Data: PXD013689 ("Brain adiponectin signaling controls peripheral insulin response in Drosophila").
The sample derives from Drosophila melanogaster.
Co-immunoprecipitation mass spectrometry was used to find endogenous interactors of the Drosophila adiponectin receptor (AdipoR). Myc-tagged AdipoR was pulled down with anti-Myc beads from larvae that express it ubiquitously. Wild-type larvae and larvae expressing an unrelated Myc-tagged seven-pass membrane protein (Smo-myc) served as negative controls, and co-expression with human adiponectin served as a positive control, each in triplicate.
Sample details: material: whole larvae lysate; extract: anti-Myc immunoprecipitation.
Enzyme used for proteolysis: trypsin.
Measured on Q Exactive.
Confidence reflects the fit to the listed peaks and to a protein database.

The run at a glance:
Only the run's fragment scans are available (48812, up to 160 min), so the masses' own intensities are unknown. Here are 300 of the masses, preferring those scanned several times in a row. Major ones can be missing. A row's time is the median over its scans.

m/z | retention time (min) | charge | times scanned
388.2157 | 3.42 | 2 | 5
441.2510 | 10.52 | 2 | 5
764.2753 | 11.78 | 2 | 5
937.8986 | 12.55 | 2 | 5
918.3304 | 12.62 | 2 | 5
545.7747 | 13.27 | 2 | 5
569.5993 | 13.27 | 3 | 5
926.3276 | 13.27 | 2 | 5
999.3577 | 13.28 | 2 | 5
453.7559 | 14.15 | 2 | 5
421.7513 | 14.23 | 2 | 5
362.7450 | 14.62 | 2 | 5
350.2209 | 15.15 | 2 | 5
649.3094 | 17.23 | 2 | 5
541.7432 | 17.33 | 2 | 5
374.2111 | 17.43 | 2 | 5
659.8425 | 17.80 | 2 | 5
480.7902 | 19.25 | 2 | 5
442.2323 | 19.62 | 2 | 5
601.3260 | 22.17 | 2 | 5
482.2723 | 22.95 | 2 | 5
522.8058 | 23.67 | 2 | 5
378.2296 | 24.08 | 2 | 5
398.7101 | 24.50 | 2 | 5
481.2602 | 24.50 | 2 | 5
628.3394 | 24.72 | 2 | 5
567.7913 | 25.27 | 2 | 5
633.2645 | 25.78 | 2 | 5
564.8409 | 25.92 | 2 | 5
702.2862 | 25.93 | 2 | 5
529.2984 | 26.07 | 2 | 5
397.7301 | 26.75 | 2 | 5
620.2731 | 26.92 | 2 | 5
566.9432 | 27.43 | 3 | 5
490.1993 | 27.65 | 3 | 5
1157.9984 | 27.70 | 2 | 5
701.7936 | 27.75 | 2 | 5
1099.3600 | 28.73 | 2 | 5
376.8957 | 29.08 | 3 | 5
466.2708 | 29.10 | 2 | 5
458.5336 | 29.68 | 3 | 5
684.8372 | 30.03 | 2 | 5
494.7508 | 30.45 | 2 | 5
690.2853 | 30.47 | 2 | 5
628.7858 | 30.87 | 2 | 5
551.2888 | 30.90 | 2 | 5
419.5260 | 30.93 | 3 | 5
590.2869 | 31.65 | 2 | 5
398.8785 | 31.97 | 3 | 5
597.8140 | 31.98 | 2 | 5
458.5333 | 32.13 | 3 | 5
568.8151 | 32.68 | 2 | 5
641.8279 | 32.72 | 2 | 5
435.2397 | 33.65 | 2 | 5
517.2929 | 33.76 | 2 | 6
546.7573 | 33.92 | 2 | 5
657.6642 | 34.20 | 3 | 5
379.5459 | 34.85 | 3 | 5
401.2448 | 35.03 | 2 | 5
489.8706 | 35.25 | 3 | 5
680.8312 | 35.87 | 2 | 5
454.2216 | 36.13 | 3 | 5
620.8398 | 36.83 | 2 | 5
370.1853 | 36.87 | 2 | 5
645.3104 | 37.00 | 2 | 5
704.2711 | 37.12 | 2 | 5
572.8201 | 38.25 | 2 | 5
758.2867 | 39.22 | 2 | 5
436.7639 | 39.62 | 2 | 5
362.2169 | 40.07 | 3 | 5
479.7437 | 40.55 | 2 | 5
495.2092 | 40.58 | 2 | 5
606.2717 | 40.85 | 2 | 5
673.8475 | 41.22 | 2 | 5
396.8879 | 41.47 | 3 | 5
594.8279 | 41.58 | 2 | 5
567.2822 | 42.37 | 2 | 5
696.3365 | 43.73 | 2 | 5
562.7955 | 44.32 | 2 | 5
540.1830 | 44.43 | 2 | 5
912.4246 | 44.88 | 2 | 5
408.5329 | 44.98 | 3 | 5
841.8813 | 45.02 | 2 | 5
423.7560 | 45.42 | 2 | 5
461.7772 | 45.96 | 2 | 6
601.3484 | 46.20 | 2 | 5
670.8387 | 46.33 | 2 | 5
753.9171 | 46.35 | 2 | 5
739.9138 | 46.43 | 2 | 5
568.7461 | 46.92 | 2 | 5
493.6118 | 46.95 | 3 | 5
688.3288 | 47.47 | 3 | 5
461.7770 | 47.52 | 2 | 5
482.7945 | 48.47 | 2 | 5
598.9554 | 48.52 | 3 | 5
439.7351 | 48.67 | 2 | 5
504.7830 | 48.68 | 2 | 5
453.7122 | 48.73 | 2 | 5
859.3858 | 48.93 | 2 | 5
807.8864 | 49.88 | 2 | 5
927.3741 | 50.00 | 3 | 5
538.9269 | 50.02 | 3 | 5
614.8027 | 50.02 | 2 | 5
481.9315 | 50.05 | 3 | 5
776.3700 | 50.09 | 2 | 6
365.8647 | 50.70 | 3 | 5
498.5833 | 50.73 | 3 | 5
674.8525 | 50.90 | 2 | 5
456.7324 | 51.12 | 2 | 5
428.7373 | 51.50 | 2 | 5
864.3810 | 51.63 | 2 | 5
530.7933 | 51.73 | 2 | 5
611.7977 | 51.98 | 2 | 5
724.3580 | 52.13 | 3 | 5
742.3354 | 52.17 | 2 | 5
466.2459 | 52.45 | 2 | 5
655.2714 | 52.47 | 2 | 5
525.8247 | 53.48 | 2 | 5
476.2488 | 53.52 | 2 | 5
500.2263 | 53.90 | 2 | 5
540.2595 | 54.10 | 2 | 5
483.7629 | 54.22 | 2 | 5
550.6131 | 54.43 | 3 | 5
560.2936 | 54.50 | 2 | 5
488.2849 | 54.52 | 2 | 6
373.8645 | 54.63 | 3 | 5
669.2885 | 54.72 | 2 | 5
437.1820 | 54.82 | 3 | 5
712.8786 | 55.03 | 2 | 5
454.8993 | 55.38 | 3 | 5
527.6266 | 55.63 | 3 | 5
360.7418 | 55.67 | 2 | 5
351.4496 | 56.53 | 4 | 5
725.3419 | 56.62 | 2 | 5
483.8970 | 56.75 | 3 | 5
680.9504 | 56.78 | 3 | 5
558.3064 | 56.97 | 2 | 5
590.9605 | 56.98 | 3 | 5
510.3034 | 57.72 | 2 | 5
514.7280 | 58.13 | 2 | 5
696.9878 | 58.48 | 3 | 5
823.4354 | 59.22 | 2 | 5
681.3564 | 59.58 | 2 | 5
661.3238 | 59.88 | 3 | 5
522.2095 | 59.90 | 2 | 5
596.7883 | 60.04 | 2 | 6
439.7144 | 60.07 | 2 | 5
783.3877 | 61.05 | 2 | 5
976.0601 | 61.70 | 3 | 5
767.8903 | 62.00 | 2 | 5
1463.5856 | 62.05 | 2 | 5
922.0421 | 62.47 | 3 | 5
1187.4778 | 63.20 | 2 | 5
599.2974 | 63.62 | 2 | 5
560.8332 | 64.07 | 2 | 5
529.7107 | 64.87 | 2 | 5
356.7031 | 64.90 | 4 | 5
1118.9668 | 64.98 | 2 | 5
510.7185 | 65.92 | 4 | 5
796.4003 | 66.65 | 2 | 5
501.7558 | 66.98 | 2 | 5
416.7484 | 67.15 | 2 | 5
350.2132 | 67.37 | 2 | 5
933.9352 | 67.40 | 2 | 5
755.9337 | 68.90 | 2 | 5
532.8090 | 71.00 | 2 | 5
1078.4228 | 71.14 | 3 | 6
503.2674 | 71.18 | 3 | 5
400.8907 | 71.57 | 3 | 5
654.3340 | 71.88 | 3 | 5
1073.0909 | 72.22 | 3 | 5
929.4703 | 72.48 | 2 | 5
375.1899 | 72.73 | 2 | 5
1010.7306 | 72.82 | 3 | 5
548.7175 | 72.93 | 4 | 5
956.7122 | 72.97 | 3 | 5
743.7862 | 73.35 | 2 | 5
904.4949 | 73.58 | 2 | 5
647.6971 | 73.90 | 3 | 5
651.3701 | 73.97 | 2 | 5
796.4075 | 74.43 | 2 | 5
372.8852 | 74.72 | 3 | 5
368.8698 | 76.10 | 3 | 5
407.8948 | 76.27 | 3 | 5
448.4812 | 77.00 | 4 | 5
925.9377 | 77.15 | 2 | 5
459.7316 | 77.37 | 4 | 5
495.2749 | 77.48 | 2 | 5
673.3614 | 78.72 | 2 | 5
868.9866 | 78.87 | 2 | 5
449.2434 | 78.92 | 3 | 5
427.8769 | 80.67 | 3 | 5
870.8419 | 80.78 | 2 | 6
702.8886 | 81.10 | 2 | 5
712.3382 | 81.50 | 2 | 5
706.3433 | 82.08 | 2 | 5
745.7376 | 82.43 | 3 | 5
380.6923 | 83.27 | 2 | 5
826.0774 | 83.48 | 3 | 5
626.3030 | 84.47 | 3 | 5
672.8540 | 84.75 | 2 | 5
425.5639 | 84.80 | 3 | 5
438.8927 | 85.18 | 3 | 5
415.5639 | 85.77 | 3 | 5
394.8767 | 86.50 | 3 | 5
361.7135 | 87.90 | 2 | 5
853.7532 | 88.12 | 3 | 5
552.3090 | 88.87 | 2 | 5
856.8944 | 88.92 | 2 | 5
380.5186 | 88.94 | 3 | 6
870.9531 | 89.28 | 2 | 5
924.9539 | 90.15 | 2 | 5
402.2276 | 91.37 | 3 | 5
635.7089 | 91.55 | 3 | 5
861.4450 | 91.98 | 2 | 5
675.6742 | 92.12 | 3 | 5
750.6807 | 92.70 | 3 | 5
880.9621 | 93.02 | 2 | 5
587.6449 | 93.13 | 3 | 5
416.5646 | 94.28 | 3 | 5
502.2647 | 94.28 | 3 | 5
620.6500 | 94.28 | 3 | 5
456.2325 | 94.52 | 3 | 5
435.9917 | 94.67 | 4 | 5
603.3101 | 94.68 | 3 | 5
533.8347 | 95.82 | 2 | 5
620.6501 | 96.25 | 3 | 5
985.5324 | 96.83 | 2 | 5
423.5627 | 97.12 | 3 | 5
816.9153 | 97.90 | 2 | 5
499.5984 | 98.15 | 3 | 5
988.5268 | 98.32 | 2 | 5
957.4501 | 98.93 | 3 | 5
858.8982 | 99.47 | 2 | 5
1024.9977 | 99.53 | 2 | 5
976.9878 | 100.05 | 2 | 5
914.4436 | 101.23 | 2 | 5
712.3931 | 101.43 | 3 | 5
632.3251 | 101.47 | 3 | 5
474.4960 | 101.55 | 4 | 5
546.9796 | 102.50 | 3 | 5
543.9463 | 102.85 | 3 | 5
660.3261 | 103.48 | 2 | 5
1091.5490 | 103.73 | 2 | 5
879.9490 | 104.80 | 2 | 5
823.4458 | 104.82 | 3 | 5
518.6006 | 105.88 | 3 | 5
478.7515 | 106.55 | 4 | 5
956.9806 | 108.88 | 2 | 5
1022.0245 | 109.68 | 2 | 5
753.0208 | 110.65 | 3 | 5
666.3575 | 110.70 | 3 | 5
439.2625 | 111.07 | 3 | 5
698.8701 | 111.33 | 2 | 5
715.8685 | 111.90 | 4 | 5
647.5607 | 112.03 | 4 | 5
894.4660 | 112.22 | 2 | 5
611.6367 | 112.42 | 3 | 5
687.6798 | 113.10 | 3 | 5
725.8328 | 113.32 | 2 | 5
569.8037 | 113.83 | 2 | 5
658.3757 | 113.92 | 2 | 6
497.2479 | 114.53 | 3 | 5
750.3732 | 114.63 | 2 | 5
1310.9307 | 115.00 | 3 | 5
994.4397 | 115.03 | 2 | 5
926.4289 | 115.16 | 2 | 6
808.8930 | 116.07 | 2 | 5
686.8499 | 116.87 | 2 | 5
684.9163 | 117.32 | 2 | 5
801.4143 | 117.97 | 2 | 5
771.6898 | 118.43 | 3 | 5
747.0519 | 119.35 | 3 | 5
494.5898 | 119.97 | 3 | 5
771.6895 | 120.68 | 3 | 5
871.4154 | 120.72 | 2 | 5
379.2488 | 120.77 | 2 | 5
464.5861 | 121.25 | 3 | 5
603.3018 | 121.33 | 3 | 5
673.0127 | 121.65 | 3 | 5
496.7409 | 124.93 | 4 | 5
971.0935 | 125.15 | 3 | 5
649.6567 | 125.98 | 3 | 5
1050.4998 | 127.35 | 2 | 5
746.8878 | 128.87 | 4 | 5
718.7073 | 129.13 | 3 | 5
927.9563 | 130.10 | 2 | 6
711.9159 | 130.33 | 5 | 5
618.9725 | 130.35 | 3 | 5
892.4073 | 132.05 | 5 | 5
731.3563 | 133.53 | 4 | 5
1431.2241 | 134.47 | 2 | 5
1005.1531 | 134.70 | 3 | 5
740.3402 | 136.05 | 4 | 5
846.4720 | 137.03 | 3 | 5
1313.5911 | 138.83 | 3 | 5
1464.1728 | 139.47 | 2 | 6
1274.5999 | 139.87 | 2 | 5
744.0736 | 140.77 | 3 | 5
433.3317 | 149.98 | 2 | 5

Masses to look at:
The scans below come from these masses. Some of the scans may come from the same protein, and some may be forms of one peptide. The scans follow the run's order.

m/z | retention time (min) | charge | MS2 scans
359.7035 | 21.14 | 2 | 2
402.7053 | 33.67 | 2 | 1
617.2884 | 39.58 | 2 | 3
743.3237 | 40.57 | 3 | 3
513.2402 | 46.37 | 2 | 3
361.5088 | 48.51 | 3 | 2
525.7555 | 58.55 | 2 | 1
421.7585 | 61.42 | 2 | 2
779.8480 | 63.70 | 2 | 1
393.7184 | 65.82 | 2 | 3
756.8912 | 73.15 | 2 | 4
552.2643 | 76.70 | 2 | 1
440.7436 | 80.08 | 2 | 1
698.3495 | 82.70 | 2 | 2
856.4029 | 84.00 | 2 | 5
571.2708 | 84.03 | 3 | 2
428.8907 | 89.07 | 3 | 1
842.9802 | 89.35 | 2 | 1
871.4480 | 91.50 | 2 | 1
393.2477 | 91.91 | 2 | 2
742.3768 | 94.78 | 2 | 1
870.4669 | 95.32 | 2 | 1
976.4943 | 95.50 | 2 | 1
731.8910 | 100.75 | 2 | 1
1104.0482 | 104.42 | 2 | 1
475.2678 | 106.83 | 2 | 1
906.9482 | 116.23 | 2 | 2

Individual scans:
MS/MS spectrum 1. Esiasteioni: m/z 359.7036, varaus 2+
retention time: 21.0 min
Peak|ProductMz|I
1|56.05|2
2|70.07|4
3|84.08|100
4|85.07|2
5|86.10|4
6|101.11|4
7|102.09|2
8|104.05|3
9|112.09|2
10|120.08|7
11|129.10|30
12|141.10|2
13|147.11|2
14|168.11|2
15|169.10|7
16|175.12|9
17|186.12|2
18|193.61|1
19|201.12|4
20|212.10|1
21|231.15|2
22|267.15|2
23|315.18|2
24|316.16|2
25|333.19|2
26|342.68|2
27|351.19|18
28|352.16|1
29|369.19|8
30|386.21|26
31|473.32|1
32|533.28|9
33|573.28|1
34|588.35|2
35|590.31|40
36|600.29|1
Peptide: no peptide assigned

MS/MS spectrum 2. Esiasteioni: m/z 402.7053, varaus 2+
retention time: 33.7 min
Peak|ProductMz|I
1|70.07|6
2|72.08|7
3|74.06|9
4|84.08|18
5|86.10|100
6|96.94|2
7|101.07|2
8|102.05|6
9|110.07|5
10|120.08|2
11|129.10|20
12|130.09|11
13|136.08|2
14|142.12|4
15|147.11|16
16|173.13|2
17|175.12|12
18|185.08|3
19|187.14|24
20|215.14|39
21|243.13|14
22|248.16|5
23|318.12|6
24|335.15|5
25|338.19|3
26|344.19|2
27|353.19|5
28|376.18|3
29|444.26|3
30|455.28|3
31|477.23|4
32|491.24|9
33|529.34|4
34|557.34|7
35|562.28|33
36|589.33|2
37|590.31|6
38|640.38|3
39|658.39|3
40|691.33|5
Peptide: LEAGVC(cam)R, probability 98%
From: Aspartate--tRNA ligase, cytoplasmic (AspRS, Q7K0E6)
Annotation:
175.12	y1 +R
335.15	y2 +C(cam)
491.24	y4 +GV
562.28	y5 +A
691.33	y6 +E
243.13	b2 +LE
318.12	y2-NH3
215.14	a2
72.08	Imm-V
86.10	Imm-L/I
102.05	Imm-E

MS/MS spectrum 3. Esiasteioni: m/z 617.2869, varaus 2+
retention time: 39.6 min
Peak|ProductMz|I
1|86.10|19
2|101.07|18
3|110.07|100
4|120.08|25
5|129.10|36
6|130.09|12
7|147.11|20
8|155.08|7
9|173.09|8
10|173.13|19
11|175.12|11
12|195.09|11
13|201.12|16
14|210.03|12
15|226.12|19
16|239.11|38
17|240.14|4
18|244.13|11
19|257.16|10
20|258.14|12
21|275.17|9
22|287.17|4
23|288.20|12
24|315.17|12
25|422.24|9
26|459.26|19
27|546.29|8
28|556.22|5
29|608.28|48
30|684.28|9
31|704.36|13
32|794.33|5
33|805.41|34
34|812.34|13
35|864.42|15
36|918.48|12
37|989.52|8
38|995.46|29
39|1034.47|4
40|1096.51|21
Peptide: HTMGEQQFQK, probability 99%
From: Aminopeptidase (Dmel\CG31198, Q8IN25)
Annotation:
147.11	y1 +K
275.17	y2 +Q
422.24	y3 +F
864.42	y7
995.46	y8 +M
1096.51	y9 +T
239.11	b2 +HT
556.22	b5 +MGE
684.28	b6 +Q
812.34	b7 +Q
129.10	y1-H2O
130.09	y1-NH3
257.16	y2-H2O
258.14	y2-NH3
794.33	b7-H2O
608.28	p-H2O^2
101.07	Imm-Q
110.07	Imm-H
120.08	Imm-F
Probable second peptide in the scan: ATAALTSASPSQK, 2+, precursor 616.83. Ions: b2 173.09, b3 244.13, b4 315.17, y4 459.26, y5 546.29, y7 704.36, y8 805.41, y10 989.52

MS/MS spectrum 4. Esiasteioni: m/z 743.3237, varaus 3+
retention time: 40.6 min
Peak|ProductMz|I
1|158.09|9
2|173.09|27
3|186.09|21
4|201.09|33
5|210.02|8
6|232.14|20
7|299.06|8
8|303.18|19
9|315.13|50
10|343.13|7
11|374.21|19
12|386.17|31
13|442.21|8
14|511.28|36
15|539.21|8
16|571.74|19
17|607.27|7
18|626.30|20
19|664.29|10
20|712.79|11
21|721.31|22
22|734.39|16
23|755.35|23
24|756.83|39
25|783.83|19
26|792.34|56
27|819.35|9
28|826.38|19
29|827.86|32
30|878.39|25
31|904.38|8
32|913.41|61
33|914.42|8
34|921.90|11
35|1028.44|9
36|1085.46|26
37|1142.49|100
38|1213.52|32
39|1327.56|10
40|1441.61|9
Peptide: AENASTAAANNAGGDSAEDHAAGR, probability 99%
From: Aspartate--tRNA ligase, cytoplasmic (AspRS, Q7K0E6)
Annotation:
232.14	y2 +GR
303.18	y3 +A
374.21	y4 +A
511.28	y5 +H
626.30	y6 +D
755.35	y7 +E
826.38	y8 +A
913.41	y9 +S
1028.44	y10 +D
1085.46	y11 +G
1142.49	y12 +G
571.74	y12^2
1213.52	y13 +A
607.27	y13^2
1327.56	y14 +N
664.29	y14^2
1441.61	y15 +N
721.31	y15^2
756.83	y16^2 +A
792.34	y17^2 +A
827.86	y18^2 +A
878.39	y19^2 +T
921.90	y20^2 +S
201.09	b2 +AE
315.13	b3 +N
386.17	b4 +A
158.09	y1-NH3
712.79	y15-NH3^2
783.83	y17-NH3^2
819.35	y18-NH3^2
173.09	a2
186.09	internal NA

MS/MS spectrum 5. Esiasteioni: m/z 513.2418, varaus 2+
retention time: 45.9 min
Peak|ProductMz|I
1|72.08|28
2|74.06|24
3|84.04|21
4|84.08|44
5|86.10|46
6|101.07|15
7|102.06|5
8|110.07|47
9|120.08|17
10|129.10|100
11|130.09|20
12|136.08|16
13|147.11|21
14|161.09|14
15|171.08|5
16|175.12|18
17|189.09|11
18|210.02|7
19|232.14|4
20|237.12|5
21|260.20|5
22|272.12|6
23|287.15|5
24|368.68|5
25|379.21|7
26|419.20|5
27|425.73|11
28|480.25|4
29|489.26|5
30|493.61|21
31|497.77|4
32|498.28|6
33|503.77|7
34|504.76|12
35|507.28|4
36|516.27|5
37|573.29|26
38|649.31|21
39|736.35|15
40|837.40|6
Peptide: TSTYGHFGR, probability 99%
From: S-adenosylmethionine synthase (Sams, P40320)
Annotation:
175.12	y1 +R
232.14	y2 +G
379.21	y3 +F
516.27	y4 +H
573.29	y5 +G
287.15	y5^2
736.35	y6 +Y
368.68	y6^2
837.40	y7 +T
419.20	y7^2
189.09	b2 +TS
171.08	b2-H2O
272.12	b3-H2O
74.06	a1
161.09	a2
110.07	Imm-H
120.08	Imm-F
136.08	Imm-Y

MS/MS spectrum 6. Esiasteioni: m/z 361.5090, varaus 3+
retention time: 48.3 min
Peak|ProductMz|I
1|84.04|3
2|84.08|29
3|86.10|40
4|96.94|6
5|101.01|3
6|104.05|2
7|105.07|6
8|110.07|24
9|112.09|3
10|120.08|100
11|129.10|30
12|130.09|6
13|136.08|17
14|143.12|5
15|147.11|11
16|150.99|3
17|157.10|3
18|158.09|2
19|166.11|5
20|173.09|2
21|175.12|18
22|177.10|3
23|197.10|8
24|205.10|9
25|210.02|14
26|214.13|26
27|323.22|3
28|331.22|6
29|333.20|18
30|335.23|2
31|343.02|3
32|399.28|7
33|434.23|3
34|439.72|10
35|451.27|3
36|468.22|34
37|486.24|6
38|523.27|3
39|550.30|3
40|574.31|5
Peptide: FGGGGGFGDRR, probability 90%
From: ATP-dependent RNA helicase p62 (Rm62, P19109)
Annotation:
175.12	y1 +R
331.22	y2 +R
166.11	y2^2
439.72	y9^2
468.22	y10^2 +G
205.10	b2 +FG
158.09	y1-NH3
486.24	y4-NH3
177.10	a2
112.09	Imm-R-NH3
120.08	Imm-F

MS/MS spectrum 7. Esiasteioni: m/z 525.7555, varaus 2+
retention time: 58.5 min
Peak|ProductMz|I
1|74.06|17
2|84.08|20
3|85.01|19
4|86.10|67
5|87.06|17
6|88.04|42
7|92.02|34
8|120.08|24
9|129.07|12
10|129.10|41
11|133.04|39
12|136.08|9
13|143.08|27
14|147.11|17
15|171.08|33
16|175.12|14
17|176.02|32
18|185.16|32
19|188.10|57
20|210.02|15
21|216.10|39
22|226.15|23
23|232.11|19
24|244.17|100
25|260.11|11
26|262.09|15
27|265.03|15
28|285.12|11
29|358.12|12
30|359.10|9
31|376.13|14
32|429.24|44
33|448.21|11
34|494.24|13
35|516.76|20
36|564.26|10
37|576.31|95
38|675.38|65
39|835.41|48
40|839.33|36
Peptide: NTC(cam)VFGGAPK, probability 99%
From: ATP-dependent RNA helicase p62 (Rm62, P19109)
Annotation:
147.11	y1 +K
244.17	y2 +P
429.24	y5 +GGA
576.31	y6 +F
675.38	y7 +V
835.41	y8 +C(cam)
216.10	b2 +NT
376.13	b3 +C(cam)
129.10	y1-H2O
226.15	y2-H2O
358.12	b3-H2O
359.10	b3-NH3
87.06	a1
188.10	a2
129.07	internal GA
232.11	internal C(cam)V-CO
260.11	internal C(cam)V
262.09	internal TC(cam)
74.06	Imm-T
84.08	Imm-K-NH3
120.08	Imm-F
133.04	Imm-C(cam)

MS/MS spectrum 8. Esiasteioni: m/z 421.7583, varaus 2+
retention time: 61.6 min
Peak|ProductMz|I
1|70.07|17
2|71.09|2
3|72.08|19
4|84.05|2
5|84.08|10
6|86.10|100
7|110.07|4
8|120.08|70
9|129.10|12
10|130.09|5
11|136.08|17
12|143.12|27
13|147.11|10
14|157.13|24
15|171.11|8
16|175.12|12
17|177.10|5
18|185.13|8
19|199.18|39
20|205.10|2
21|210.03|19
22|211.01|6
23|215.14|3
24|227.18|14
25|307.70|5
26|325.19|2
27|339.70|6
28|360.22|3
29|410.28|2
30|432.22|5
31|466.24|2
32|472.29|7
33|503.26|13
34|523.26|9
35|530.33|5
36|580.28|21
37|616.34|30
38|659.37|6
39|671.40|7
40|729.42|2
Peptide: LLLAQER, probability 95%
From: RE20510p (tmn, Q8I0D4)
Annotation:
175.12	y1 +R
432.22	y3 +QE
503.26	y4 +A
616.34	y5 +L
729.42	y6 +L
227.18	b2 +LL
199.18	a2
84.05	Imm-E-H2O
86.10	Imm-L/I

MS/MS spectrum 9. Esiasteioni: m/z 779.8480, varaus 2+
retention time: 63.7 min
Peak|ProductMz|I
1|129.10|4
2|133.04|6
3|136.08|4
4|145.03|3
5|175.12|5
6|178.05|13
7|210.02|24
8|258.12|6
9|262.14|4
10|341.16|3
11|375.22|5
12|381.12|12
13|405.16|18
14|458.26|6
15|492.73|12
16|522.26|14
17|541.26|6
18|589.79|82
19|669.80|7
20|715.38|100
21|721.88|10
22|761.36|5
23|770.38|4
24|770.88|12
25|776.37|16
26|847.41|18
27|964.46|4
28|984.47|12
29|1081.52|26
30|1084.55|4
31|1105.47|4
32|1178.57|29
Peptide: YGC(cam)PPHAGGGIGMER, probability 99%
From: Aspartate--tRNA ligase, cytoplasmic (AspRS, Q7K0E6)
Annotation:
175.12	y1 +R
776.37	y8
847.41	y9 +A
984.47	y10 +H
492.73	y10^2
1081.52	y11 +P
541.26	y11^2
1178.57	y12 +P
589.79	y12^2
669.80	y13^2 +C(cam)
381.12	b3 +YGC(cam)
133.04	Imm-C(cam)
136.08	Imm-Y

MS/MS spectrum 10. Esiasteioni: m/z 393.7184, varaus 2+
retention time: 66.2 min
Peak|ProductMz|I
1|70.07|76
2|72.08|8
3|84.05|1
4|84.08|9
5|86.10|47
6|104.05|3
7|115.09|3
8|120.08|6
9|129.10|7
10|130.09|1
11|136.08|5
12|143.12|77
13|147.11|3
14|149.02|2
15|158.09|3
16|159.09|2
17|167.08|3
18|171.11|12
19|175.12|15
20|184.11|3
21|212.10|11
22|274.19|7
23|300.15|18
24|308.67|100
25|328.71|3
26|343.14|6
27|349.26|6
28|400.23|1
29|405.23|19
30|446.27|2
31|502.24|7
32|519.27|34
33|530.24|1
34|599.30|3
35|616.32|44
Peptide: GLPNMVR, probability 99%
From: Cytochrome b-c1 complex subunit 8 (UQCR-Q, Q9VVH5)
Annotation:
175.12	y1 +R
274.19	y2 +V
405.23	y3 +M
519.27	y4 +N
616.32	y5 +P
308.67	y5^2
171.11	b2 +GL
158.09	y1-NH3
502.24	y4-NH3
599.30	y5-NH3
300.15	y5-NH3^2
143.12	a2
184.11	internal PN-CO
212.10	internal PN
343.14	internal PNM
70.07	Imm-P
72.08	Imm-V
86.10	Imm-L/I
104.05	Imm-M

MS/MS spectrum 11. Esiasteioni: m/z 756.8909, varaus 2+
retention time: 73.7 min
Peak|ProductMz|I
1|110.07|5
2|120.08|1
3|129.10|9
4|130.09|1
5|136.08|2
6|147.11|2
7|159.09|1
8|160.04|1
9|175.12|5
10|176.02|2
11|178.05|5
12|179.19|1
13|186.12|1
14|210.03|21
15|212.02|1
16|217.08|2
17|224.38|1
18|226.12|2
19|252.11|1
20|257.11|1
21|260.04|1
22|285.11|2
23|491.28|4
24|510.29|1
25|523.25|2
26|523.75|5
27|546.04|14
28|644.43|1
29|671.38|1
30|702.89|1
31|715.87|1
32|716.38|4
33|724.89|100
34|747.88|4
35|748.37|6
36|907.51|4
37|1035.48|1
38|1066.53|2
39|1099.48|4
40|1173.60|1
Peptide: no confident match

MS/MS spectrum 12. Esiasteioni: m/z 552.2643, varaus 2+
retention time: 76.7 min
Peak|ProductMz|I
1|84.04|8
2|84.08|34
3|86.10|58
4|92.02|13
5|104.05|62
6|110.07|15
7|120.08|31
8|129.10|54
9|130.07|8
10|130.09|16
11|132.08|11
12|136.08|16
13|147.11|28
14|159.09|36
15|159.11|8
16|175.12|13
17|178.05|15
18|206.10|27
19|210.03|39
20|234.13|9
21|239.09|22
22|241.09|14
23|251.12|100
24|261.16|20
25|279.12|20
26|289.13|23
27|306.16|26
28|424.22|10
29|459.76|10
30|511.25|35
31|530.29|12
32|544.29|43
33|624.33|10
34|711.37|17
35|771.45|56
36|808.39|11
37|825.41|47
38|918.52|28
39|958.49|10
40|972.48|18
Peptide: MFNSISYNK, probability 99%
From: Aminopeptidase (Dmel\CG31198, Q8IN25)
Annotation:
147.11	y1 +K
261.16	y2 +N
424.22	y3 +Y
511.25	y4 +S
624.33	y5 +I
711.37	y6 +S
825.41	y7 +N
972.48	y8 +F
279.12	b2 +MF
129.10	y1-H2O
130.09	y1-NH3
808.39	y7-NH3
251.12	a2
84.08	Imm-K-NH3
86.10	Imm-L/I
104.05	Imm-M
120.08	Imm-F
136.08	Imm-Y

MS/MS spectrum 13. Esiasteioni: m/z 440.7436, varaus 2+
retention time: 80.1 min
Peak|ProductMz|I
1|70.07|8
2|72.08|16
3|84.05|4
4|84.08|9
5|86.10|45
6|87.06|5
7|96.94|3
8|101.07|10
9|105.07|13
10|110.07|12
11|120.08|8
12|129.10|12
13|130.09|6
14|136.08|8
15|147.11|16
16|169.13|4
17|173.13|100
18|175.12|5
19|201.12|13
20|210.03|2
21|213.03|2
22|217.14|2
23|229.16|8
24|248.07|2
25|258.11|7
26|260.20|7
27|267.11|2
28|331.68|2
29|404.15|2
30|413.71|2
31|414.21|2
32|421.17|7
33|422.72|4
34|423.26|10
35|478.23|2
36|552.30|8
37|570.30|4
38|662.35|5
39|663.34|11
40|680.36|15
Peptide: SLQEYLK, probability 99%
From: Aminopeptidase (Dmel\CG31198, Q8IN25)
Annotation:
147.11	y1 +K
260.20	y2 +L
423.26	y3 +Y
552.30	y4 +E
680.36	y5 +Q
201.12	b2 +SL
129.10	y1-H2O
130.09	y1-NH3
662.35	y5-H2O
663.34	y5-NH3
331.68	y5-H2O^2
173.13	a2
258.11	internal QE
421.17	internal QEY
84.05	Imm-E-H2O
84.08	Imm-K-NH3
86.10	Imm-L/I
101.07	Imm-Q
136.08	Imm-Y

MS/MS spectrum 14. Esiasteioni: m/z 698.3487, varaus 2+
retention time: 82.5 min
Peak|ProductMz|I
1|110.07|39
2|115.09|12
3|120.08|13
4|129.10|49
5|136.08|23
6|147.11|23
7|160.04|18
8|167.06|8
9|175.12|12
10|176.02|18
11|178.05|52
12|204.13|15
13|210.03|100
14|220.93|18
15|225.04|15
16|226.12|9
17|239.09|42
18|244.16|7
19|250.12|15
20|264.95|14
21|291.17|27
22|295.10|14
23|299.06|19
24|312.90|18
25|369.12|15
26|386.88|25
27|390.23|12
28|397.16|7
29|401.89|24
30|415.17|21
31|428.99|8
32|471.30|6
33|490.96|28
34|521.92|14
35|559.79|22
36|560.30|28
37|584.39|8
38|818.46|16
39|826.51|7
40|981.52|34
Peptide: NYHYESLVVSGK, probability 99%
From: CG15717-PA (Dmel\CG15717, Q9VYG8)
Annotation:
147.11	y1 +K
204.13	y2 +G
291.17	y3 +S
390.23	y4 +V
818.46	y8
981.52	y9 +Y
559.79	y10^2 +H
415.17	b3 +NYH
129.10	y1-H2O
397.16	b3-H2O
250.12	a2
110.07	Imm-H
136.08	Imm-Y

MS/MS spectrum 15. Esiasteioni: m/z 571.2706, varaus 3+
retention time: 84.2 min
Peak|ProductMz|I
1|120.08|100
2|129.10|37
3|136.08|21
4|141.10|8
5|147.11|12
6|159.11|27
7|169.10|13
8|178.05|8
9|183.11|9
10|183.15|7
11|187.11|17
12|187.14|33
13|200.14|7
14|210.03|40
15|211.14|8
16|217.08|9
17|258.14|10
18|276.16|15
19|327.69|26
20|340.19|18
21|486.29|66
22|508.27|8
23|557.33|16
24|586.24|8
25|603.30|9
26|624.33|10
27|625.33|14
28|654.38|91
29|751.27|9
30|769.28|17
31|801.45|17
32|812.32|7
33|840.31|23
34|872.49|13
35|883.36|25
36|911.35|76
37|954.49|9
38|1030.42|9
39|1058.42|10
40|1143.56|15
Peptide: QVVDVC(cam)DEFSKEEK, probability 60%
From: ATP-dependent RNA helicase p62 (Rm62, P19109), if the peptide is right
Annotation:
147.11	y1 +K
276.16	y2 +E
586.24	y9^2
129.10	y1-H2O
258.14	y2-H2O
603.30	y5-NH3
200.14	a2
120.08	Imm-F

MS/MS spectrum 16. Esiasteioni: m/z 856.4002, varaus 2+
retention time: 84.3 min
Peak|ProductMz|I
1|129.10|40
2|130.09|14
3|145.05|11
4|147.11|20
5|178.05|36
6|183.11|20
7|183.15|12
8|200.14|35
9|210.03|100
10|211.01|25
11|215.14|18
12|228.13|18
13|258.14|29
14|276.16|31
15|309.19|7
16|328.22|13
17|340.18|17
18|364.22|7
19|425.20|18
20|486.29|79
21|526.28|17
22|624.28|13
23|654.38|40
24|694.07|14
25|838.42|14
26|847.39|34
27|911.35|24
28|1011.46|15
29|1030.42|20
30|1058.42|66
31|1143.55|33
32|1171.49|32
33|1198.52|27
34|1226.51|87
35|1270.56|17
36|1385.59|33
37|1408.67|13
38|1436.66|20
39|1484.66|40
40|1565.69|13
Peptide: QVVDVC(cam)DEFSKEEK, probability 99%
From: ATP-dependent RNA helicase p62 (Rm62, P19109)
Annotation:
147.11	y1 +K
276.16	y2 +E
1011.46	y8
1171.49	y9 +C(cam)
1270.56	y10 +V
1385.59	y11 +D
1484.66	y12 +V
228.13	b2 +QV
1436.66	b12
1565.69	b13 +E
129.10	y1-H2O
130.09	y1-NH3
258.14	y2-H2O
309.19	b3-H2O
425.20	b4-NH3
200.14	a2
847.39	p-H2O^2

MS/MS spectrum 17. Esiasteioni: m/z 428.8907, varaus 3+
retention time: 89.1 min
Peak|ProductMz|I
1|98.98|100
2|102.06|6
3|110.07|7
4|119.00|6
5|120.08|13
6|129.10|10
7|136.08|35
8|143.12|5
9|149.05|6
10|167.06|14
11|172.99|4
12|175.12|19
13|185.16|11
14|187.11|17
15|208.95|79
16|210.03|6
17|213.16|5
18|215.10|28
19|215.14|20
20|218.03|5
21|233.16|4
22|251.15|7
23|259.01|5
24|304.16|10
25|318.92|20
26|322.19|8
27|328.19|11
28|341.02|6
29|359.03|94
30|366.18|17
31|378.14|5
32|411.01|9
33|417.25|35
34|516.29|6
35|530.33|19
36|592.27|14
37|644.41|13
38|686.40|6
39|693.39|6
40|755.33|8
Peptide: IHDPEYLIER, probability 99%
From: Aspartate--tRNA ligase, cytoplasmic (AspRS, Q7K0E6)
Annotation:
175.12	y1 +R
304.16	y2 +E
417.25	y3 +I
530.33	y4 +L
693.39	y5 +Y
251.15	b2 +IH
366.18	b3 +D
592.27	b5 +PE
755.33	b6 +Y
102.06	Imm-E
110.07	Imm-H
136.08	Imm-Y

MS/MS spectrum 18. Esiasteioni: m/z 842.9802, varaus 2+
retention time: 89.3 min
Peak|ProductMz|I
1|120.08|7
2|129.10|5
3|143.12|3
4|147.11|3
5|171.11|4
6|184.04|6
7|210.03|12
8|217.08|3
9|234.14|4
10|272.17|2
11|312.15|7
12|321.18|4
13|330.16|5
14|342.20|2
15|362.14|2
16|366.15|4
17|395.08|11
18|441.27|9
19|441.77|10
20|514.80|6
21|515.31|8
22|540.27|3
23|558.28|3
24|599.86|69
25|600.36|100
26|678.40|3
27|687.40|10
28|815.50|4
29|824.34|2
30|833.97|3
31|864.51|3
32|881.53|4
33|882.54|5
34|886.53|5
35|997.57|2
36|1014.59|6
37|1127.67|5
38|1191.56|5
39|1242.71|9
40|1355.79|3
Peptide: ESIIDIQAKPVAVSSK, probability 99%
From: Aspartate--tRNA ligase, cytoplasmic (AspRS, Q7K0E6)
Annotation:
147.11	y1 +K
234.14	y2 +S
321.18	y3 +S
687.40	y7
815.50	y8 +K
886.53	y9 +A
1014.59	y10 +Q
1127.67	y11 +I
1242.71	y12 +D
1355.79	y13 +I
678.40	y13^2
217.08	b2 +ES
330.16	b3 +I
558.28	b5 +ID
129.10	y1-H2O
997.57	y10-NH3
312.15	b3-H2O
540.27	b5-H2O
833.97	p-H2O^2
342.20	internal IID

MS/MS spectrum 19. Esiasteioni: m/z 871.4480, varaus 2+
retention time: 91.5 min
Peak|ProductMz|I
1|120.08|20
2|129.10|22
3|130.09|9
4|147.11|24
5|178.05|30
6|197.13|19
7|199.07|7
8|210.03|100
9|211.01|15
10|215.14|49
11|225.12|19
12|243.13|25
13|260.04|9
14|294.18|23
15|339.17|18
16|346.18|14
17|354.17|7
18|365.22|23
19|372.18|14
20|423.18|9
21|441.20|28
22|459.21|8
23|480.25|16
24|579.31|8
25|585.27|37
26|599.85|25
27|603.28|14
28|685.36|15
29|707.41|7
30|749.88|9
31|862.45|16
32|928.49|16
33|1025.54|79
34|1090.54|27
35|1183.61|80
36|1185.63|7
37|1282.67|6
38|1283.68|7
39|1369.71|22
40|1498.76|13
Peptide: EIESVGQQYKVDAFK with an M+1 precursor, probability 99%
From: Aspartate--tRNA ligase, cytoplasmic (AspRS, Q7K0E6)
Annotation:
147.11	y1 +K
294.18	y2 +F
365.22	y3 +A
480.25	y4 +D
579.31	y5 +V
707.41	y6 +K
1183.61	y10
1282.67	y11 +V
1369.71	y12 +S
685.36	y12^2
1498.76	y13 +E
749.88	y13^2
243.13	b2 +EI
372.18	b3 +E
459.21	b4 +S
129.10	y1-H2O
130.09	y1-NH3
225.12	b2-H2O
354.17	b3-H2O
441.20	b4-H2O
215.14	a2
120.08	Imm-F
1283.68	y11 M+1

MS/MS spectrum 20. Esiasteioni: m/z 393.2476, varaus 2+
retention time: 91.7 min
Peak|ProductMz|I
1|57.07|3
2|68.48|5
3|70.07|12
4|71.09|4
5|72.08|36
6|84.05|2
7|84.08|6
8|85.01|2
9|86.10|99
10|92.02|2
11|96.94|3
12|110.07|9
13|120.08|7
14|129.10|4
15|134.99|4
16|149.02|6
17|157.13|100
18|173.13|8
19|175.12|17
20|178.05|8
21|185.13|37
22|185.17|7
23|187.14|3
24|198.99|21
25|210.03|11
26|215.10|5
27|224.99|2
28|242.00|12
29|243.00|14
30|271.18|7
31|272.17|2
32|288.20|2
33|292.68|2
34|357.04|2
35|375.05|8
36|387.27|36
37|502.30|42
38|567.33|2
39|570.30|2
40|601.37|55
Peptide: ALVDVLR, probability 80%
From: ATP-dependent RNA helicase p62 (Rm62, P19109), if the peptide is right
Annotation:
175.12	y1 +R
288.20	y2 +L
387.27	y3 +V
502.30	y4 +D
601.37	y5 +V
185.13	b2 +AL
271.18	y2-NH3
157.13	a2
215.10	internal VD
72.08	Imm-V
86.10	Imm-L/I

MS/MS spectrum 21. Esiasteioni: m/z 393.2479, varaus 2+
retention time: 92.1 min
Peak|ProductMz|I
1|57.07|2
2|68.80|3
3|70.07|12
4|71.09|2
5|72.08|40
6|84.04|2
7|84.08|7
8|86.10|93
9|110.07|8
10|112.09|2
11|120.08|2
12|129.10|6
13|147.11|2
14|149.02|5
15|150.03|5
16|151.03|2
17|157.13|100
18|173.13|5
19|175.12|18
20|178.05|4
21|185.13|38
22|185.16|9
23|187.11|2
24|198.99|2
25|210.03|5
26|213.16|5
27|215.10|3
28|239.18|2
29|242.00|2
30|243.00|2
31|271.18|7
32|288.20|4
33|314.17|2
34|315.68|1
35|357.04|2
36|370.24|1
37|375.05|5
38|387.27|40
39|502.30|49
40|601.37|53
Peptide: ALVDVLR, probability 85%
From: ATP-dependent RNA helicase p62 (Rm62, P19109)
Annotation:
175.12	y1 +R
288.20	y2 +L
387.27	y3 +V
502.30	y4 +D
601.37	y5 +V
185.13	b2 +AL
271.18	y2-NH3
370.24	y3-NH3
157.13	a2
185.16	internal LV-CO
187.11	internal VD-CO
213.16	internal LV
215.10	internal VD
314.17	internal VDV
72.08	Imm-V
86.10	Imm-L/I
112.09	Imm-R-NH3

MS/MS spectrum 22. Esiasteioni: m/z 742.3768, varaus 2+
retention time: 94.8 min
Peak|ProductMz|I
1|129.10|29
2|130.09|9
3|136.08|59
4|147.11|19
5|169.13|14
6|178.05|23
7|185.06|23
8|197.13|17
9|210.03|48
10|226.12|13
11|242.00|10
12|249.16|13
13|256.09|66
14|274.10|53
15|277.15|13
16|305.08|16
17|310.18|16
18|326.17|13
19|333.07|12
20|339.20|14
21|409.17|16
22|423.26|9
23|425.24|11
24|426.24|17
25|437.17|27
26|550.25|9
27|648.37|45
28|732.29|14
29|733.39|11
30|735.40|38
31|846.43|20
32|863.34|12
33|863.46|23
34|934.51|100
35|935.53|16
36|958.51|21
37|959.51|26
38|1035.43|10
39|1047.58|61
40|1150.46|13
Peptide: DSAYLAQSPQLYK, probability 99%
From: Aspartate--tRNA ligase, cytoplasmic (AspRS, Q7K0E6)
Annotation:
147.11	y1 +K
310.18	y2 +Y
423.26	y3 +L
648.37	y5 +PQ
735.40	y6 +S
863.46	y7 +Q
934.51	y8 +A
1047.58	y9 +L
274.10	b3 +DSA
437.17	b4 +Y
550.25	b5 +L
129.10	y1-H2O
130.09	y1-NH3
846.43	y7-NH3
185.06	b2-H2O
256.09	b3-H2O
409.17	a4
226.12	internal PQ
249.16	internal YL-CO
277.15	internal YL
339.20	internal PQL
136.08	Imm-Y

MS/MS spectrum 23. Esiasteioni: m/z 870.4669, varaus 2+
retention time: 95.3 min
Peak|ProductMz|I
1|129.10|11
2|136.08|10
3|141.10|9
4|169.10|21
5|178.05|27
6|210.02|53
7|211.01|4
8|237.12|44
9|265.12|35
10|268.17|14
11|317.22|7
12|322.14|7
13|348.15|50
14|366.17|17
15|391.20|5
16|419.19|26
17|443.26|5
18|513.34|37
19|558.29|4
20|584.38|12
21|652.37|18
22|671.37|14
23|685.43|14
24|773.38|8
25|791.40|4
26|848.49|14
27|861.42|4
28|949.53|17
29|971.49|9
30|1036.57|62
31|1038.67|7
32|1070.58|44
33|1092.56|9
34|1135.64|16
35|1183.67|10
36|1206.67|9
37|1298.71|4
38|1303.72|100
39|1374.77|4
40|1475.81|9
Peptide: TYTAPAVSTYTAPVVAK, probability 99%
From: RE22786p (Dmel\CG32603, Q8IR57)
Annotation:
317.22	y3 +VAK
513.34	y5 +PV
584.38	y6 +A
685.43	y7 +T
848.49	y8 +Y
949.53	y9 +T
1036.57	y10 +S
1135.64	y11 +V
1206.67	y12 +A
1303.72	y13 +P
652.37	y13^2
1374.77	y14 +A
1475.81	y15 +T
265.12	b2 +TY
366.17	b3 +T
791.40	b8
129.10	y1-H2O
348.15	b3-H2O
419.19	b4-H2O
773.38	b8-H2O
237.12	a2
141.10	internal AP-CO
169.10	internal AP
268.17	internal PAV
136.08	Imm-Y
Probable second peptide in the scan: KGEKDIPGLTDTTIPR, 2+, precursor 870.98. Ions: b4 443.26, b5 558.29, b6 671.37, y10 1070.58, y11 1183.67

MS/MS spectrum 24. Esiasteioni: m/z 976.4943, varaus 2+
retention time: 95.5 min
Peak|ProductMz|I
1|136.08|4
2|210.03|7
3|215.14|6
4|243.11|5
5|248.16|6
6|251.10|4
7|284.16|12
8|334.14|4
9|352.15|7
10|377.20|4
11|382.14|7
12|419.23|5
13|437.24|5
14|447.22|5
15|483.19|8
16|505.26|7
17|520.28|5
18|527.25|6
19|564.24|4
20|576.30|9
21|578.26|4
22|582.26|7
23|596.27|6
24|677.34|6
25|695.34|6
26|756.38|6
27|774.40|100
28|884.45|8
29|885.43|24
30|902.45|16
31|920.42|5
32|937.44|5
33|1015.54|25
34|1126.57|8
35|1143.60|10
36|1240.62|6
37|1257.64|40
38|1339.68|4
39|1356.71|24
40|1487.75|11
Peptide: ITSYMVNQLQPTAQETK, probability 99%
From: CG15717-PA (Dmel\CG15717, Q9VYG8)
Annotation:
248.16	y2 +TK
377.20	y3 +E
505.26	y4 +Q
576.30	y5 +A
774.40	y7 +PT
902.45	y8 +Q
1015.54	y9 +L
1143.60	y10 +Q
1257.64	y11 +N
1356.71	y12 +V
1487.75	y13 +M
215.14	b2 +IT
596.27	b5 +SYM
695.34	b6 +V
937.44	b8 +NQ
756.38	y7-H2O
884.45	y8-H2O
885.43	y8-NH3
1126.57	y10-NH3
1240.62	y11-NH3
1339.68	y12-NH3
284.16	b3-H2O
447.22	b4-H2O
578.26	b5-H2O
920.42	b8-NH3
243.11	internal NQ
251.10	internal SY
334.14	internal TSY-H2O
352.15	internal TSY
382.14	internal SYM
483.19	internal TSYM
527.25	internal PTAQE
136.08	Imm-Y

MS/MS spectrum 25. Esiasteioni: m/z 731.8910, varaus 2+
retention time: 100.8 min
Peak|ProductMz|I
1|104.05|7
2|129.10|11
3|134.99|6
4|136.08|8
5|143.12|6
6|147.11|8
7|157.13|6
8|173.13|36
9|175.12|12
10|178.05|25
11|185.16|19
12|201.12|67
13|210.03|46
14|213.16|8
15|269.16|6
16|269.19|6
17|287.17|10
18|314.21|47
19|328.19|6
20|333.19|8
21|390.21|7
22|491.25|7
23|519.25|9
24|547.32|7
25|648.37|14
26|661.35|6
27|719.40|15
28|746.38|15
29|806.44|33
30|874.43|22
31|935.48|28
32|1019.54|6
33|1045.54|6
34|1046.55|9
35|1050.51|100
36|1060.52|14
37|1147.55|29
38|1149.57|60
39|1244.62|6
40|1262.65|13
Peptide: SLLVDESATTLASR, probability 99%
From: Aminopeptidase (Dmel\CG31198, Q8IN25)
Annotation:
175.12	y1 +R
333.19	y3 +AS
547.32	y5 +TL
648.37	y6 +T
719.40	y7 +A
806.44	y8 +S
935.48	y9 +E
1050.51	y10 +D
1149.57	y11 +V
1262.65	y12 +L
201.12	b2 +SL
314.21	b3 +L
173.13	a2
185.16	internal LV-CO
213.16	internal LV
328.19	internal LVD

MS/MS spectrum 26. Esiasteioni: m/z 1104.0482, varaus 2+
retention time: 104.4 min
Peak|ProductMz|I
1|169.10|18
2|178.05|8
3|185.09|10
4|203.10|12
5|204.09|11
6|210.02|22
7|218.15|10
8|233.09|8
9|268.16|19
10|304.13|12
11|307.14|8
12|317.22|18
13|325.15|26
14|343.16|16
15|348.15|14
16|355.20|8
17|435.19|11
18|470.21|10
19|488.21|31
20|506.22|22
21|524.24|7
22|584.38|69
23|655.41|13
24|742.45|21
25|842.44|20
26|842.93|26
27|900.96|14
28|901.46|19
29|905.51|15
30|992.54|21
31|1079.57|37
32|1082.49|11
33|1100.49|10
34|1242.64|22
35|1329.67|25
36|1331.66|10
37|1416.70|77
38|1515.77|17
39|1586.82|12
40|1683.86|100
Peptide: TTYSAPAVSSYSSYSAPAVVAK, probability 99%
From: RE22786p (Dmel\CG32603, Q8IR57)
Annotation:
218.15	y2 +AK
317.22	y3 +V
584.38	y6 +PAV
655.41	y7 +A
742.45	y8 +S
905.51	y9 +Y
992.54	y10 +S
1079.57	y11 +S
1242.64	y12 +Y
1329.67	y13 +S
1416.70	y14 +S
1515.77	y15 +V
1586.82	y16 +A
1683.86	y17 +P
842.44	y17^2
203.10	b2 +TT
524.24	b5 +YSA
185.09	b2-H2O
348.15	b3-H2O
435.19	b4-H2O
506.22	b5-H2O
169.10	internal AP
268.16	internal PAV
355.20	internal PAVS
842.93	y17^2 M+1

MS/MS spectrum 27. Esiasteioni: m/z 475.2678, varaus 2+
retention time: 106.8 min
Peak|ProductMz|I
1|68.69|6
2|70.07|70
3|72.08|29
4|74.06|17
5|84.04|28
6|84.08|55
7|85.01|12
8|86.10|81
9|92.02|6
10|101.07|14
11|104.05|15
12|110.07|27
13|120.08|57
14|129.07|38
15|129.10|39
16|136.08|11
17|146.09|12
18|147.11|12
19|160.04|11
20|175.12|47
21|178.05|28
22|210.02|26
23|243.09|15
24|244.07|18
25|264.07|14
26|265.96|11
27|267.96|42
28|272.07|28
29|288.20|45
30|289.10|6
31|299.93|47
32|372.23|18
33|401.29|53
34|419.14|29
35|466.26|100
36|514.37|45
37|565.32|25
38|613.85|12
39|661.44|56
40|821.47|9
Peptide: QC(cam)FLILR, probability 99%
From: Aspartate--tRNA ligase, cytoplasmic (AspRS, Q7K0E6)
Annotation:
175.12	y1 +R
288.20	y2 +L
401.29	y3 +I
514.37	y4 +L
661.44	y5 +F
821.47	y6 +C(cam)
289.10	b2 +QC(cam)
272.07	b2-NH3
419.14	b3-NH3
101.07	a1
466.26	p-H2O^2
84.04	Imm-Q-NH3
86.10	Imm-L/I
120.08	Imm-F

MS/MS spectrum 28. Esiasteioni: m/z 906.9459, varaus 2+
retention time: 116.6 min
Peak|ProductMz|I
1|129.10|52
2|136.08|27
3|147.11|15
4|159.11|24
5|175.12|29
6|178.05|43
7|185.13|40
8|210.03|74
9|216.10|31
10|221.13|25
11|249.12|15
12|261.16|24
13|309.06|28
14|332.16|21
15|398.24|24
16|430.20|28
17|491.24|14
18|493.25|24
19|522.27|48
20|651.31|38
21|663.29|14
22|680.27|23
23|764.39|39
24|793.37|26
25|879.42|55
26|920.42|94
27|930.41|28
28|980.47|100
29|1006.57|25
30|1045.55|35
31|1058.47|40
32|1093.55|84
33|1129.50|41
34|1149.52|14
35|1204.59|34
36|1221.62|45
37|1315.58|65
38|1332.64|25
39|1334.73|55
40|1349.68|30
Peptide: FTTNQQLTDLENFNK, probability 99%
From: Aminopeptidase (Dmel\CG31198, Q8IN25)
Annotation:
147.11	y1 +K
261.16	y2 +N
522.27	y4 +NF
651.31	y5 +E
764.39	y6 +L
879.42	y7 +D
980.47	y8 +T
1093.55	y9 +L
1221.62	y10 +Q
1349.68	y11 +Q
249.12	b2 +FT
129.10	y1-H2O
1204.59	y10-NH3
1332.64	y11-NH3
332.16	b3-H2O
221.13	a2

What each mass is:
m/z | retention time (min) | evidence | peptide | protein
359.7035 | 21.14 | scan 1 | not assigned | -
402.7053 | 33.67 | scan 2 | LEAGVC(cam)R | AspRS
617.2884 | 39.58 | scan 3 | HTMGEQQFQK | Aminopeptidase (Q8IN25)
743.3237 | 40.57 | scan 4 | AENASTAAANNAGGDSAEDHAAGR | AspRS
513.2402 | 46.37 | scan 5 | TSTYGHFGR | Sams
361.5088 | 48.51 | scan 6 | FGGGGGFGDRR | Rm62
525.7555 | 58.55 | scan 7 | NTC(cam)VFGGAPK | Rm62
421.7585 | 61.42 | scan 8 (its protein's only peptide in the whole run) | LLLAQER | tmn (rests on one peptide)
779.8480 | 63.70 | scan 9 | YGC(cam)PPHAGGGIGMER | AspRS
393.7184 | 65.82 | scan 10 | GLPNMVR | UQCR-Q
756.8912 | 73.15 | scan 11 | not assigned | -
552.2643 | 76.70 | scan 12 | MFNSISYNK | Aminopeptidase (Q8IN25)
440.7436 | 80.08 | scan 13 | SLQEYLK | Aminopeptidase (Q8IN25)
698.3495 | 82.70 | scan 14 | NYHYESLVVSGK | CG15717-PA (Q9VYG8)
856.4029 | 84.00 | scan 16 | QVVDVC(cam)DEFSKEEK | Rm62
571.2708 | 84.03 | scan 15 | QVVDVC(cam)DEFSKEEK (uncertain) | Rm62, if the peptide is right
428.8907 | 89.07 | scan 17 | IHDPEYLIER | AspRS
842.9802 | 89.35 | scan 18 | ESIIDIQAKPVAVSSK | AspRS
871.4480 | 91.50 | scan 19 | EIESVGQQYKVDAFK with an M+1 precursor | AspRS
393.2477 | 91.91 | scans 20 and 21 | ALVDVLR | Rm62
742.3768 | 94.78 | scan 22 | DSAYLAQSPQLYK | AspRS
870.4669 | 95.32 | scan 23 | TYTAPAVSTYTAPVVAK | RE22786p (Q8IR57)
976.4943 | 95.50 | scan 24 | ITSYMVNQLQPTAQETK | CG15717-PA (Q9VYG8)
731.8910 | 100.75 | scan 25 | SLLVDESATTLASR | Aminopeptidase (Q8IN25)
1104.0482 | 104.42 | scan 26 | TTYSAPAVSSYSSYSAPAVVAK | RE22786p (Q8IR57)
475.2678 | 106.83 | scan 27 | QC(cam)FLILR | AspRS
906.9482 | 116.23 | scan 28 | FTTNQQLTDLENFNK | Aminopeptidase (Q8IN25)

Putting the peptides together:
- Scans 2, 4, 9, 17, 18, 19, 22 and 27: 8 peptides of Aspartate--tRNA ligase, cytoplasmic (AspRS, Q7K0E6). These scans cover residues 33-56, 104-110, 140-155, 228-234, 272-284, 354-368, 462-471 and 491-505 of its 531 residues.
- Scans 3, 12, 13, 25 and 28: 5 peptides of Aminopeptidase (Dmel\CG31198, Q8IN25). These scans cover residues 330-343, 433-441, 451-467 and 859-873 of its 940 residues.
- Scans 6, 7, 16 and 21: 4 peptides of ATP-dependent RNA helicase p62 (Rm62, P19109). These scans cover residues 209-219, 385-394, 502-515 and 644-650 of its 719 residues. Scans 15 and 20 may belong here too.
- Scans 14 and 24: 2 peptides of CG15717-PA (Dmel\CG15717, Q9VYG8). These scans cover residues 13-29 and 227-238 of its 252 residues.
- Scans 23 and 26: 2 peptides of RE22786p (Dmel\CG32603, Q8IR57). These scans cover residues 114-135 and 200-216 of its 345 residues.